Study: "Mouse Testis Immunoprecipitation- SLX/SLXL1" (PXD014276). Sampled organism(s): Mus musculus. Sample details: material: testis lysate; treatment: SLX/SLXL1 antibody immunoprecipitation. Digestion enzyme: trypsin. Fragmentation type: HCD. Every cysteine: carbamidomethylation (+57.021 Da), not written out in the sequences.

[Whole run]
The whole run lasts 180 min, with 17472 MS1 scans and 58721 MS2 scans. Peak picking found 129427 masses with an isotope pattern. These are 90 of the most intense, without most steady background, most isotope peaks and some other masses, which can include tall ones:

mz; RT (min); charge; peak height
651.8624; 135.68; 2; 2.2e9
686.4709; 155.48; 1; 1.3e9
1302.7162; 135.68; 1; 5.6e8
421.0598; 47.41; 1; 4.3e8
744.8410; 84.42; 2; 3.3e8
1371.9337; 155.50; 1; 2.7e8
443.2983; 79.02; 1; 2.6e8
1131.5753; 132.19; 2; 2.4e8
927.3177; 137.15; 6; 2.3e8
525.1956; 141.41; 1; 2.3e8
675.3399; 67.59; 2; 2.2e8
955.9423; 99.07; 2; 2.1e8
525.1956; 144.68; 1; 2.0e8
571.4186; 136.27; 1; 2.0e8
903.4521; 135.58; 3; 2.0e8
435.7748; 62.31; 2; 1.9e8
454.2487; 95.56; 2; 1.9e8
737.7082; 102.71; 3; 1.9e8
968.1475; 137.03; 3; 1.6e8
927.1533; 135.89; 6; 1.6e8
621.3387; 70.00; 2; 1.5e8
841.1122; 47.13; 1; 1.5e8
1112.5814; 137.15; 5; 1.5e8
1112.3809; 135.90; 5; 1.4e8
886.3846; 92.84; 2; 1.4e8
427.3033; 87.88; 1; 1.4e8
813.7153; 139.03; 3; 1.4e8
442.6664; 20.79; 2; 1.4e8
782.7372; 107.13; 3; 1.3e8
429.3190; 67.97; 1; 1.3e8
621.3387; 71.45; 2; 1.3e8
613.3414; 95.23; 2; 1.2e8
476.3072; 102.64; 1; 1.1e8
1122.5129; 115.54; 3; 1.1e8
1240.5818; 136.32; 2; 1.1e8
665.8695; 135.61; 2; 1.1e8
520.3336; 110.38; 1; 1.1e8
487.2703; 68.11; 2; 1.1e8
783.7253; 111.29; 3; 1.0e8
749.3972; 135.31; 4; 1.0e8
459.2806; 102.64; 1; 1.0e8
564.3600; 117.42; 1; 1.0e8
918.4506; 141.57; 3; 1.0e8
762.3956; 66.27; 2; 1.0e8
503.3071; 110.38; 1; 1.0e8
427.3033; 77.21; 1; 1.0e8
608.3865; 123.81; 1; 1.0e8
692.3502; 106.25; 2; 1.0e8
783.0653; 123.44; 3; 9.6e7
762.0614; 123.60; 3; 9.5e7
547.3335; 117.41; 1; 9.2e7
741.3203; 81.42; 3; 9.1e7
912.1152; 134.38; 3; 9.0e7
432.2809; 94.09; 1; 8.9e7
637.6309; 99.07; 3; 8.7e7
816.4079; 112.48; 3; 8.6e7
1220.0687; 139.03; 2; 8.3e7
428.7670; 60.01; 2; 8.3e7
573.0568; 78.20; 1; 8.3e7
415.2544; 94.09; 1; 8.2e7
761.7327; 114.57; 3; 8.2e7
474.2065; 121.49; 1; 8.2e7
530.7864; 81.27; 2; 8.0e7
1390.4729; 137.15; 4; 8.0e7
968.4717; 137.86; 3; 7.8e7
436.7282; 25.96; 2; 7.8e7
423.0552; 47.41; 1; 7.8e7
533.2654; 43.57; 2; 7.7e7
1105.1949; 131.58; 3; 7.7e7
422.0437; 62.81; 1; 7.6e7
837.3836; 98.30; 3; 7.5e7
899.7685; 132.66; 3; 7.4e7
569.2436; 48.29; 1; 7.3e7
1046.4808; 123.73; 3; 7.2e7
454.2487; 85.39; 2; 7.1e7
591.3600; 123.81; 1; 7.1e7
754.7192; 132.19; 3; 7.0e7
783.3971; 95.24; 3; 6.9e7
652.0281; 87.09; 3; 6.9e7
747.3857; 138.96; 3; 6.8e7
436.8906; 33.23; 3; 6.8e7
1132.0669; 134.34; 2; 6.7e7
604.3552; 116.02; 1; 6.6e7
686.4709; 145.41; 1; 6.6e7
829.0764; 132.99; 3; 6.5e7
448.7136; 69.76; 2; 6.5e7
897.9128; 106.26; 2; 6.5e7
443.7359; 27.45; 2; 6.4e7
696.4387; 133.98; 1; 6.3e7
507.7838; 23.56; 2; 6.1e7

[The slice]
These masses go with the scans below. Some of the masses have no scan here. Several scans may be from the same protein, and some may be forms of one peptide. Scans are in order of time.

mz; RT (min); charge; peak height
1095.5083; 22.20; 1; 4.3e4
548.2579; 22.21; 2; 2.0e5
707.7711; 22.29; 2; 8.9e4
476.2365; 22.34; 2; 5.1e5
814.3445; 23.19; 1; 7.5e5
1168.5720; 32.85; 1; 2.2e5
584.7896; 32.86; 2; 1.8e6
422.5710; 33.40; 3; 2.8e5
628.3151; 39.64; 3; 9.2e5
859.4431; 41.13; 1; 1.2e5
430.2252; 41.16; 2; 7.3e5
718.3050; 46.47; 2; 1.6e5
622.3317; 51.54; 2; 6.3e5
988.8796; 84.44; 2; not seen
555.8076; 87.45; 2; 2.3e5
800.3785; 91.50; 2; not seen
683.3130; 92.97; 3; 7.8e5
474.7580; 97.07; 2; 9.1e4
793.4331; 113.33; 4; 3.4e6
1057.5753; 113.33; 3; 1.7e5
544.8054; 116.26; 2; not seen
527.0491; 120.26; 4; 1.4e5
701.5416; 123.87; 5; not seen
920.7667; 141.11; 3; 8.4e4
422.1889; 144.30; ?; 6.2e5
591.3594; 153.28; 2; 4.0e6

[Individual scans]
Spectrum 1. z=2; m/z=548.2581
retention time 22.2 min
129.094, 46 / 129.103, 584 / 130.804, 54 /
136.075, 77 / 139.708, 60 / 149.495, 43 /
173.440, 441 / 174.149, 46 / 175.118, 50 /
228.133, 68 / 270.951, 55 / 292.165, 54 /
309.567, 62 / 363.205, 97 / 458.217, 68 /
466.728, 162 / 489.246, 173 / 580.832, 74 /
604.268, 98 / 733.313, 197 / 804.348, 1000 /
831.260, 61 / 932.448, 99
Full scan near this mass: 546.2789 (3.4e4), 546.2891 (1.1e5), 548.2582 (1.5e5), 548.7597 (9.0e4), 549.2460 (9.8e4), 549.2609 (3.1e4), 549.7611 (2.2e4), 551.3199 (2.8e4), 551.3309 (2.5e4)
Candidate peptides:
#1 YKAEDEGQR, high, 99%
Source protein: Heat shock 70 kDa protein 1-like (Hspa1l, P16627)
Peak annotations:
m/z 136.075: imm Y
m/z 175.118: y1
m/z 292.165: b2
m/z 363.205: b3
m/z 458.217: y8-NH3²⁺
m/z 466.728: y8²⁺
m/z 489.246: y4
m/z 604.268: y5
m/z 733.313: y6
m/z 804.348: y7
m/z 932.448: y8

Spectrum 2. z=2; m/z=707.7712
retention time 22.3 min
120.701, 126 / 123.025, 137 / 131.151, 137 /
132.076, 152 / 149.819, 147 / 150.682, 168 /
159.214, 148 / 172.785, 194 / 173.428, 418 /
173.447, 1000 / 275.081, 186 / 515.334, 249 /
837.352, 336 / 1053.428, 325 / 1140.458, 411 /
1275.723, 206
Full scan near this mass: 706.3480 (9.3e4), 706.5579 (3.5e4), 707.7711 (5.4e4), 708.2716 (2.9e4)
Candidate peptides:
#1 NCSSESENCTAR, fairly high, 90%
Source protein: SANT and BTB domain regulator of class switch recombination (Sanbr, Q68FF0)
Peak annotations:
m/z 275.081: b2
m/z 837.352: y7
m/z 1053.428: y9
m/z 1140.458: y10

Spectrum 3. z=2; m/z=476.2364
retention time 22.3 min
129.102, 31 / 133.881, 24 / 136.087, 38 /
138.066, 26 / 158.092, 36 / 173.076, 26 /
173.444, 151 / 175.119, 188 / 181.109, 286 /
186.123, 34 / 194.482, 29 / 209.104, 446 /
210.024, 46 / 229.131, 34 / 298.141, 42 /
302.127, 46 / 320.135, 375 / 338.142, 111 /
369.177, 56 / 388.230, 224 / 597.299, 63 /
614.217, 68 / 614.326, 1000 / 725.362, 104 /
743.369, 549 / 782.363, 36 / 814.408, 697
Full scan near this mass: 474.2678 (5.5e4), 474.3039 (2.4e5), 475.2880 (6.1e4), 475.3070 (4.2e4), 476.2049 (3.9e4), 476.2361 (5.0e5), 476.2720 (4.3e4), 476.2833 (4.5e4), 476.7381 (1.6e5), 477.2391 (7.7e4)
Candidate peptides:
#1 HAEPEAAAR, high, 99%
Source protein: MCG54832 (4930527J03Rik, A0ABJ3HKR3)
Peak annotations:
m/z 158.092: y1-NH3
m/z 175.119: y1
m/z 181.109: a2
m/z 209.104: b2
m/z 229.131: y2-NH3
m/z 298.141: internal AEP
m/z 320.135: b3-H2O
m/z 369.177: internal PEAA
m/z 388.230: y4
m/z 597.299: y6-NH3
m/z 614.326: y6
m/z 725.362: y7-H2O
m/z 743.369: y7
m/z 814.408: y8

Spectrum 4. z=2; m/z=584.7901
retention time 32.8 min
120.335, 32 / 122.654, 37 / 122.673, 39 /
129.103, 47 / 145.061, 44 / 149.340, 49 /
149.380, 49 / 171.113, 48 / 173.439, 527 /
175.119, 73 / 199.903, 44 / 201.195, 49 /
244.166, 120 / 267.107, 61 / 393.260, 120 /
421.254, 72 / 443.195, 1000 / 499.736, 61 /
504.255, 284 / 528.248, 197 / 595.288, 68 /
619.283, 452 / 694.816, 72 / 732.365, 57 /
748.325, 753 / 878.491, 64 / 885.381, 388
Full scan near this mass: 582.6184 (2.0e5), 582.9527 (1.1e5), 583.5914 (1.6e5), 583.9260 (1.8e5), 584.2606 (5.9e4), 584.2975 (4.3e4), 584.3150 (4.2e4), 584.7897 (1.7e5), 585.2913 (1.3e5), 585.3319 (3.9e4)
Candidate peptides:
#1 LGIHEDSQNR, high, 99%
Source protein: Heat shock protein HSP 90-alpha (Hsp90aa1, P07901)
Peak annotations:
m/z 171.113: b2
m/z 175.119: y1
m/z 393.260: a4
m/z 421.254: b4
m/z 443.195: y7²⁺
m/z 499.736: y8²⁺
m/z 504.255: y4
m/z 528.248: y9²⁺
m/z 619.283: y5
m/z 748.325: y6
m/z 885.381: y7

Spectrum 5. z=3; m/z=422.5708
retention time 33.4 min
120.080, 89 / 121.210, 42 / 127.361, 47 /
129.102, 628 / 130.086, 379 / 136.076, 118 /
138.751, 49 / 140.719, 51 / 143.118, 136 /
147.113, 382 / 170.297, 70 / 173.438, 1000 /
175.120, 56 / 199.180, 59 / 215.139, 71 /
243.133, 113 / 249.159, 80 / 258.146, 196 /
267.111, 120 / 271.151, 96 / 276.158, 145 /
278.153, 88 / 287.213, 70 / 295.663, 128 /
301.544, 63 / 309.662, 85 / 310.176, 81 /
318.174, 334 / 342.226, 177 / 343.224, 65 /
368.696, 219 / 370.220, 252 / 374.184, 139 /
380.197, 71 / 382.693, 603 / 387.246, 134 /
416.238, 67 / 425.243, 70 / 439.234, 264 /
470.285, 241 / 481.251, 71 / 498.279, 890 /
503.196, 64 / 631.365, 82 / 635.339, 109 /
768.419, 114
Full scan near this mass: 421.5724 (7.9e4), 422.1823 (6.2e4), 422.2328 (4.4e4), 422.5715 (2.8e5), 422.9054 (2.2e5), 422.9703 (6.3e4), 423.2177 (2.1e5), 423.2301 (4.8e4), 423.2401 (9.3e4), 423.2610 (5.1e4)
Candidate peptides:
#1 RGGVQHELLEK, high, 99%
Source protein: MCG54832 (4930527J03Rik, A0ABJ3HKR3)
Peak annotations:
m/z 129.102: y1-H2O
m/z 130.086: y1-NH3
m/z 147.113: y1
m/z 215.139: internal EL-CO
m/z 243.133: internal EL
m/z 258.146: y2-H2O
m/z 267.111: internal HE
m/z 271.151: b3
m/z 276.158: y2
m/z 309.662: b6-NH3²⁺
m/z 318.174: b6²⁺
m/z 342.226: a4
m/z 370.220: b4
m/z 374.184: b7-NH3²⁺
m/z 382.693: b7²⁺
m/z 439.234: b8²⁺
m/z 470.285: a5
m/z 481.251: b5-NH3
m/z 498.279: b5
m/z 631.365: y5
m/z 635.339: b6
m/z 768.419: y6

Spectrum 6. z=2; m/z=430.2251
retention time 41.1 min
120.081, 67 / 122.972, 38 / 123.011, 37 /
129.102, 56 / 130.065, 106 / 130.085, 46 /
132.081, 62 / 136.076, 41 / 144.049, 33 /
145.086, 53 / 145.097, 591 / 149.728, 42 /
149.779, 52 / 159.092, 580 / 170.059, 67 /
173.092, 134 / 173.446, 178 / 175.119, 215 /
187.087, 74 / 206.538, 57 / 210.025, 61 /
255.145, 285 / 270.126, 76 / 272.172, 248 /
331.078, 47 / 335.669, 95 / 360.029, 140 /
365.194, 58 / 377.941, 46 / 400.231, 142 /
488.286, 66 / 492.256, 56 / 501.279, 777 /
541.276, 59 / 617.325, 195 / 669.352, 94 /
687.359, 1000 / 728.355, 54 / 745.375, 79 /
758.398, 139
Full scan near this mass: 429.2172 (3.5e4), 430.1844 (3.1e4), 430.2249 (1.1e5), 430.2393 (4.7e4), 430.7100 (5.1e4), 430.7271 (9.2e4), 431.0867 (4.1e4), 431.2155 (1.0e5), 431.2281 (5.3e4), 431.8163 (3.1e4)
Candidate peptides:
#1 TAWTQPR, high, 99%
Source protein: Ig gamma-3 chain C region (P03987)
Peak annotations:
m/z 145.097: a2
m/z 159.092: imm W
m/z 173.092: b2
m/z 175.119: y1
m/z 255.145: y2-NH3
m/z 272.172: y2
m/z 335.669: y5-NH3²⁺
m/z 400.231: y3
m/z 501.279: y4
m/z 669.352: y5-H2O
m/z 687.359: y5
m/z 758.398: y6

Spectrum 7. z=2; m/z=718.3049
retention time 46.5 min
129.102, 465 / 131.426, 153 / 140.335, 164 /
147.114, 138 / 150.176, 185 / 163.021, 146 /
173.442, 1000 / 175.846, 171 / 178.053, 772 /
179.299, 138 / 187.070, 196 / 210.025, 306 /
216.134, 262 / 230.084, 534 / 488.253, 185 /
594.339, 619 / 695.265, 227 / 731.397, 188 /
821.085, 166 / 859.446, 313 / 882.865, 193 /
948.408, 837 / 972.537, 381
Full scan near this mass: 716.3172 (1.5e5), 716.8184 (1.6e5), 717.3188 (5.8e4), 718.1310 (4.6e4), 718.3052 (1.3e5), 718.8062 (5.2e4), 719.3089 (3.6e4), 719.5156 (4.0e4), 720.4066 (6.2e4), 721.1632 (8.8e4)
Candidate peptides:
#1 DAVSDPGVGSCDEK, fairly high, 90%
Source protein: SANT and BTB domain regulator of class switch recombination (Sanbr, Q68FF0)
Peak annotations:
m/z 129.102: y1-H2O
m/z 147.114: y1
m/z 187.070: b2
m/z 695.265: y6
m/z 948.408: y9

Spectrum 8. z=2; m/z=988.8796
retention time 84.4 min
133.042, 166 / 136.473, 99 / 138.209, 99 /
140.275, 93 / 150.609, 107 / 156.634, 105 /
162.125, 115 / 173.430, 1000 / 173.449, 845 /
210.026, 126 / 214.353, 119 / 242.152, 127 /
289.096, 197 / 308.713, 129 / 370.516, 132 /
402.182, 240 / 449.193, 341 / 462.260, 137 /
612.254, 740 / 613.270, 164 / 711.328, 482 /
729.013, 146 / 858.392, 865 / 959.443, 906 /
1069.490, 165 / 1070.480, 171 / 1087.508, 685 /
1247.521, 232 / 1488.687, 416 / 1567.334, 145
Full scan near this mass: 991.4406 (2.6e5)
Candidate peptides: unidentified

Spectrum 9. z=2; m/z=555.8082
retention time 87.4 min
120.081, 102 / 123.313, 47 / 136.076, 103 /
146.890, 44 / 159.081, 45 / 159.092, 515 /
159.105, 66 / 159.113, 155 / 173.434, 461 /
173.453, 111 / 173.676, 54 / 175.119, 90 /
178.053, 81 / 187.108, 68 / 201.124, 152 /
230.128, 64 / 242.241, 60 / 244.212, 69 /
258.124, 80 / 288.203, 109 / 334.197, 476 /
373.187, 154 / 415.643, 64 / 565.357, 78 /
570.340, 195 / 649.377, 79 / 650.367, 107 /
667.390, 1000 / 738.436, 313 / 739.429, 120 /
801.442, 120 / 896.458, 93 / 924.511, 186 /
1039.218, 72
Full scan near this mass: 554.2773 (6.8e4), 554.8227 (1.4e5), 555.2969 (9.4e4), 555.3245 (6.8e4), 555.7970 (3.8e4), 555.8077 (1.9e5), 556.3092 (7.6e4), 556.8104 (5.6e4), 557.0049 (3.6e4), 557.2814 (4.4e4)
Candidate peptides:
#1 SVWAPPGLQR, high, 99%
Source protein: MCG54832 (4930527J03Rik, A0ABJ3HKR3)
Peak annotations:
m/z 159.092: imm W
m/z 159.113: a2
m/z 175.119: y1
m/z 187.108: b2
m/z 230.128: internal WA-CO
m/z 258.124: internal WA
m/z 334.197: y6²⁺
m/z 373.187: b3
m/z 570.340: y5
m/z 650.367: y6-NH3
m/z 667.390: y6
m/z 738.436: y7
m/z 924.511: y8

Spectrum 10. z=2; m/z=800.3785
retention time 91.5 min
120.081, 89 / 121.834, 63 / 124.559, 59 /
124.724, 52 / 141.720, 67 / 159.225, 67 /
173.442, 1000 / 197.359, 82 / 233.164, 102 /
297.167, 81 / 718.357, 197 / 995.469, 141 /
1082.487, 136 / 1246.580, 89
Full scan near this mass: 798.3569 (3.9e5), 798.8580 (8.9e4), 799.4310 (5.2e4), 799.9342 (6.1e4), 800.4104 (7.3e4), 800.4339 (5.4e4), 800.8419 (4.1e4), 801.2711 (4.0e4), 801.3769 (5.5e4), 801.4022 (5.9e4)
Candidate peptides:
#1 FIEQSYNPVSEMR, fairly high, 90%
Source protein: Sodium/potassium-transporting ATPase subunit alpha-4 (Atp1a4, Q9WV27)
Peak annotations:
m/z 120.081: imm F
m/z 233.164: a2
m/z 718.357: y6
m/z 995.469: y8
m/z 1082.487: y9

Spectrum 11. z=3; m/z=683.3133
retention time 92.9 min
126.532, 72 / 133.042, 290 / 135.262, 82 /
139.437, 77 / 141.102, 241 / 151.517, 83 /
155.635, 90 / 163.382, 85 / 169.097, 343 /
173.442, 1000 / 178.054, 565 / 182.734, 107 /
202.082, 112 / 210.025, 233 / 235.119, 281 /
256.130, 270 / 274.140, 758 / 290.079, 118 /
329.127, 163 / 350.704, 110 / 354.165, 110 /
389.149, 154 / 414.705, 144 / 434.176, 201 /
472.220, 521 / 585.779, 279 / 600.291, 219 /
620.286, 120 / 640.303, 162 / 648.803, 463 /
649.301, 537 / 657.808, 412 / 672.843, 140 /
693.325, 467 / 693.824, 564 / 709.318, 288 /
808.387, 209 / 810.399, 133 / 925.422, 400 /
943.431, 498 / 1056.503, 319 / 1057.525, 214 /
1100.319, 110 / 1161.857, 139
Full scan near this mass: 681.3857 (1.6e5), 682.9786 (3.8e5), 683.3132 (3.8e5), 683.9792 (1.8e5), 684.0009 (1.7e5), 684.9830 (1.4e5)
Candidate peptides: unassigned

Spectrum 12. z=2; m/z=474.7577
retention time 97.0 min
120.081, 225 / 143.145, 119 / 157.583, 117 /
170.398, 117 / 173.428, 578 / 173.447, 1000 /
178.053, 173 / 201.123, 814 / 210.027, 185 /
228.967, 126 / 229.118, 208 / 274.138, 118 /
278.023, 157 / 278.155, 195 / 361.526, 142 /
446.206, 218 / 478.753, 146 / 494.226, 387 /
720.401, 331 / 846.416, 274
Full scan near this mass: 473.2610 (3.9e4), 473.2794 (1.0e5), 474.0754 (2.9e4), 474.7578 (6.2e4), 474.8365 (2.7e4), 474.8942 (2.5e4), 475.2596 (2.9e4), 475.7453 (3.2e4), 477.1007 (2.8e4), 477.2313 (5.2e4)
Candidate peptides:
#1 DLLISEMK, fairly high, 90%
Source protein: SANT and BTB domain regulator of class switch recombination (Sanbr, Q68FF0)
Peak annotations:
m/z 201.123: a2
m/z 229.118: b2
m/z 278.155: y2
m/z 494.226: y4
m/z 720.401: y6

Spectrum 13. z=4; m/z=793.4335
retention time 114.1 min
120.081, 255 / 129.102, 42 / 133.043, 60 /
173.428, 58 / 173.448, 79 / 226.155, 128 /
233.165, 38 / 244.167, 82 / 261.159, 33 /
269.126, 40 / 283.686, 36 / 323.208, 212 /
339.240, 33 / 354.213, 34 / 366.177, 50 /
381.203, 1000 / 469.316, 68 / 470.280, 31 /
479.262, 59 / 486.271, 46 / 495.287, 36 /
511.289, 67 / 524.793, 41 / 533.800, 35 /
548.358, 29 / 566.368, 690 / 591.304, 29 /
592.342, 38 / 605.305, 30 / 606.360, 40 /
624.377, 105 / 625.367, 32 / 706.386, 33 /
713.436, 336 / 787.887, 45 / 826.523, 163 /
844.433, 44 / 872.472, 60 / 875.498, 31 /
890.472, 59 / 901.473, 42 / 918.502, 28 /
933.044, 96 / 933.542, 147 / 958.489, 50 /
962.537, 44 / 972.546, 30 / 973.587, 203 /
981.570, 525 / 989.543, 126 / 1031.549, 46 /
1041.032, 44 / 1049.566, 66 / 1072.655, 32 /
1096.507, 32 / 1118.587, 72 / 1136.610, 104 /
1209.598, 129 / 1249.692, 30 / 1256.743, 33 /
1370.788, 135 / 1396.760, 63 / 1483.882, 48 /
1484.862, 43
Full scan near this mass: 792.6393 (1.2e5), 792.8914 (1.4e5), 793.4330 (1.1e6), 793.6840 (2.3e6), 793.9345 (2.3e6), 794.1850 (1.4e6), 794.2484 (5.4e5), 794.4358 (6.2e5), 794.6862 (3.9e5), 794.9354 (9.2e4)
Candidate peptides:
#1 IPKPSTPPGSSCPPGNILGGPSVFIFPPKPK, high, 99%
Source protein: Ig gamma-3 chain C region (P03987)
Peak annotations:
m/z 120.081: imm F
m/z 129.102: y1-H2O
m/z 133.043: imm C(cam)
m/z 226.155: y2-H2O
m/z 233.165: internal FI-CO
m/z 244.167: y2
m/z 261.159: internal FI
m/z 269.126: internal PGN
m/z 283.686: y5²⁺
m/z 323.208: internal PKP
m/z 339.240: b3
m/z 366.177: internal PPGN
m/z 469.316: y4
m/z 470.280: internal FPPK
m/z 479.262: internal PPGNI
m/z 495.287: y14³⁺
m/z 511.289: internal PKPST
m/z 566.368: y5
m/z 605.305: b12²⁺
m/z 606.360: b6-H2O
m/z 624.377: b6
m/z 713.436: y6
m/z 787.887: b16²⁺
m/z 826.523: y7
m/z 844.433: b17²⁺
m/z 875.498: b9
m/z 933.044: y18²⁺
m/z 933.542: y18²⁺ iso1
m/z 962.537: b10
m/z 973.587: y8
m/z 981.570: y19²⁺
m/z 1031.549: b11-H2O
m/z 1041.032: b22-H2O²⁺
m/z 1049.566: b11
m/z 1072.655: y9
m/z 1209.598: b12
m/z 1256.743: y11
m/z 1370.788: y13
m/z 1483.882: y14

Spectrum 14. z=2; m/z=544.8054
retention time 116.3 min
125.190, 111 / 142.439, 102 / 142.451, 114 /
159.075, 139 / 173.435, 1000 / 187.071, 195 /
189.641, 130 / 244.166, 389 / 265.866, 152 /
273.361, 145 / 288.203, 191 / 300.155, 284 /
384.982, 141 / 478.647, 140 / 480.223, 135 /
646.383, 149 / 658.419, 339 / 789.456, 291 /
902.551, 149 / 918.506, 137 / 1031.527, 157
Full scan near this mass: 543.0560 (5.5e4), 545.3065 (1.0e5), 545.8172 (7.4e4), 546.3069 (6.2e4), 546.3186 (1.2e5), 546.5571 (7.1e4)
Candidate peptides:
#1 DALMISLTPK, fairly high, 90%
Source protein: Ig gamma-3 chain C region (P03987)
Peak annotations:
m/z 159.075: a2
m/z 187.071: b2
m/z 244.166: y2
m/z 300.155: b3
m/z 658.419: y6
m/z 789.456: y7
m/z 902.551: y8

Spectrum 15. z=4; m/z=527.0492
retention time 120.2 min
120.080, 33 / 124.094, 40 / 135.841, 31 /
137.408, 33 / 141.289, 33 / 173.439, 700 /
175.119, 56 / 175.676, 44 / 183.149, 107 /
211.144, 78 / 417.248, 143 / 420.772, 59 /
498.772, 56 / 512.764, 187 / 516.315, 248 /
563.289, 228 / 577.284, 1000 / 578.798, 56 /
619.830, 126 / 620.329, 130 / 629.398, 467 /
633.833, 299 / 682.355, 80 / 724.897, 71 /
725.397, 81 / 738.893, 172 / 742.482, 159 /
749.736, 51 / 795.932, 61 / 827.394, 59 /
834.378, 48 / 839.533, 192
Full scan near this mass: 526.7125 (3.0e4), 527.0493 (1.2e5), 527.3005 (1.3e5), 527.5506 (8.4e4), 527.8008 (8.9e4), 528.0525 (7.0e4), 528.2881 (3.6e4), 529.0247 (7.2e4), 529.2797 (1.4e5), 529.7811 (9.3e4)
Candidate peptides:
#1 RGERPEGLEEIPLLVLER, fairly high, 90%
Source protein: MCG54832 (4930527J03Rik, A0ABJ3HKR3)
Peak annotations:
m/z 175.119: y1
m/z 183.149: internal IP-CO
m/z 211.144: internal IP
m/z 417.248: y3
m/z 512.764: b9²⁺
m/z 516.315: y4
m/z 577.284: b10²⁺
m/z 629.398: y5
m/z 633.833: b11²⁺
m/z 682.355: b12²⁺
m/z 738.893: b13²⁺
m/z 742.482: y6
m/z 839.533: y7

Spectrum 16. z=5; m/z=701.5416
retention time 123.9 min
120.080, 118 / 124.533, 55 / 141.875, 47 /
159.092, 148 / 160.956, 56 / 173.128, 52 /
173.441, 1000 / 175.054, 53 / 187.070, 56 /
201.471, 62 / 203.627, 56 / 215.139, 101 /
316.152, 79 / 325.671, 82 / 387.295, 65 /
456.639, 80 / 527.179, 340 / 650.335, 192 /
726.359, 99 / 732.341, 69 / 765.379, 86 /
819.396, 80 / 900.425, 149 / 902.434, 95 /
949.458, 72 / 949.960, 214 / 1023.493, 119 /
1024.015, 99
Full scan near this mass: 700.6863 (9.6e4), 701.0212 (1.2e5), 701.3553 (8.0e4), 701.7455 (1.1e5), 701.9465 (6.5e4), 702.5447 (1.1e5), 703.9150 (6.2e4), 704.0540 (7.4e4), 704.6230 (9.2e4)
Candidate peptides:
#1 LTVDTDSWLQGEIFTCSVVHEALHN(deam)HHTQK, medium, 80%
#2 other, very low, 20%
Source protein: Ig gamma-3 chain C region (P03987), if the peptide is right
Peak annotations:
m/z 120.080: imm F
m/z 159.092: imm W
m/z 215.139: b2
m/z 316.152: internal TVD
m/z 325.671: y5²⁺
m/z 650.335: y5
m/z 726.359: y12²⁺
m/z 732.341: b7
m/z 819.396: y14²⁺
m/z 900.425: b8-H2O
m/z 902.434: y7
m/z 949.960: y16²⁺
m/z 1023.493: y17²⁺

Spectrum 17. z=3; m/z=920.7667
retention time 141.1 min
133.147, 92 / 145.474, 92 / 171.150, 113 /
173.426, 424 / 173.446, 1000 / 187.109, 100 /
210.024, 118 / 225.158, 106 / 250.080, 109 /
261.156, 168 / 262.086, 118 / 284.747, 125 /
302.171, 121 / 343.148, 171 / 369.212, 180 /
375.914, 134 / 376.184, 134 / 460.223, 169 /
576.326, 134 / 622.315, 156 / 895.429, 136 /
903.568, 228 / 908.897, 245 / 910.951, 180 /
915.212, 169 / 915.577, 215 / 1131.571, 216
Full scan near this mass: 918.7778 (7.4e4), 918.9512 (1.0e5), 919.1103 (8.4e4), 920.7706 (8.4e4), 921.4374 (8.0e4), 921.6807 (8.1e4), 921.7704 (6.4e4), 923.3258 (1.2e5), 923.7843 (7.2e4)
Candidate peptides:
#1 VTCVVVDVSEDDPDVHVSWFVDNK, fairly high, 90%
Source protein: Ig gamma-3 chain C region (P03987)
Peak annotations:
m/z 261.156: y2
m/z 343.148: b3-H2O
m/z 376.184: y3
m/z 460.223: b4
m/z 622.315: y5
m/z 895.429: y7
m/z 1131.571: y9

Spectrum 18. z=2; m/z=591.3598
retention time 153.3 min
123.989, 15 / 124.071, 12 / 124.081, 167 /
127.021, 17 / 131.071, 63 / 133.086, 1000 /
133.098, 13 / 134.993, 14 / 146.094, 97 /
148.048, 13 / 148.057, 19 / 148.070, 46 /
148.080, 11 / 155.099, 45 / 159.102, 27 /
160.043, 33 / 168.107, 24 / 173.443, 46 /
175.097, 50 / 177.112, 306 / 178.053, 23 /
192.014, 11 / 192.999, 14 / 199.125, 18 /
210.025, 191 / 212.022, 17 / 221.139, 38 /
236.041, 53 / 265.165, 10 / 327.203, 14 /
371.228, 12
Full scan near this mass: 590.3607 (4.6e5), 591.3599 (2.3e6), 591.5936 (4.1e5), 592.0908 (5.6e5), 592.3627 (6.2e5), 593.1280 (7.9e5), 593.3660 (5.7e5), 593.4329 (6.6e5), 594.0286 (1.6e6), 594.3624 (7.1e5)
Candidate peptides: not identified

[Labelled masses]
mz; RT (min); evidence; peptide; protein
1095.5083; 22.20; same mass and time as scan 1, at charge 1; YKAEDEGQR; Hspa1l
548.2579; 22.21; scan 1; YKAEDEGQR; Hspa1l
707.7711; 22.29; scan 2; NCSSESENCTAR; Sanbr
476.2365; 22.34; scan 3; HAEPEAAAR; MCG54832 (A0ABJ3HKR3)
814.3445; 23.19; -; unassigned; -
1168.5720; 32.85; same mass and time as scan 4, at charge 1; LGIHEDSQNR; Hsp90aa1
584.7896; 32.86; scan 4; LGIHEDSQNR; Hsp90aa1
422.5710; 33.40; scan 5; RGGVQHELLEK; MCG54832 (A0ABJ3HKR3)
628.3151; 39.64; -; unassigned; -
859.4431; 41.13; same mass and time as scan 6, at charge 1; TAWTQPR; Ig gamma-3 chain C region (P03987)
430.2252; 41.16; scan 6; TAWTQPR; Ig gamma-3 chain C region (P03987)
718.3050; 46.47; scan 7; DAVSDPGVGSCDEK; Sanbr
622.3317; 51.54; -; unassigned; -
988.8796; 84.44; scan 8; unassigned; -
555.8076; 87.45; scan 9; SVWAPPGLQR; MCG54832 (A0ABJ3HKR3)
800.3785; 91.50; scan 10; FIEQSYNPVSEMR; Atp1a4
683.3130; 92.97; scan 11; unassigned; -
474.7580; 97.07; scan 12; DLLISEMK; Sanbr
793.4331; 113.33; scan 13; IPKPSTPPGSSCPPGNILGGPSVFIFPPKPK; Ig gamma-3 chain C region (P03987)
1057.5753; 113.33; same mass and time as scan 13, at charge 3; IPKPSTPPGSSCPPGNILGGPSVFIFPPKPK; Ig gamma-3 chain C region (P03987)
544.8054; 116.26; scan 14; DALMISLTPK; Ig gamma-3 chain C region (P03987)
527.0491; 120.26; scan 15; RGERPEGLEEIPLLVLER; MCG54832 (A0ABJ3HKR3)
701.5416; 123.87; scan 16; LTVDTDSWLQGEIFTCSVVHEALHN(deam)HHTQK (uncertain); Ig gamma-3 chain C region (P03987), if the peptide is right
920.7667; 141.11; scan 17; VTCVVVDVSEDDPDVHVSWFVDNK; Ig gamma-3 chain C region (P03987)
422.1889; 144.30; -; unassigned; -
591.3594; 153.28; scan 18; unassigned; -

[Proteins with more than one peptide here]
- Scans 2, 7 and 12: 3 peptides of SANT and BTB domain regulator of class switch recombination (Sanbr, Q68FF0). These scans cover residues 122-133, 167-174 and 501-514 of its 718 residues.
- Scans 3, 5, 9 and 15: 4 peptides of MCG54832 (4930527J03Rik, A0ABJ3HKR3). These scans cover residues 9-19, 29-37, 84-93 and 108-125 of its 130 residues.
- Scans 6, 13, 14 and 17: 4 peptides of Ig gamma-3 chain C region (P03987). These scans cover residues 100-164 and 168-174 of its 398 residues. Scan 16 may belong here too.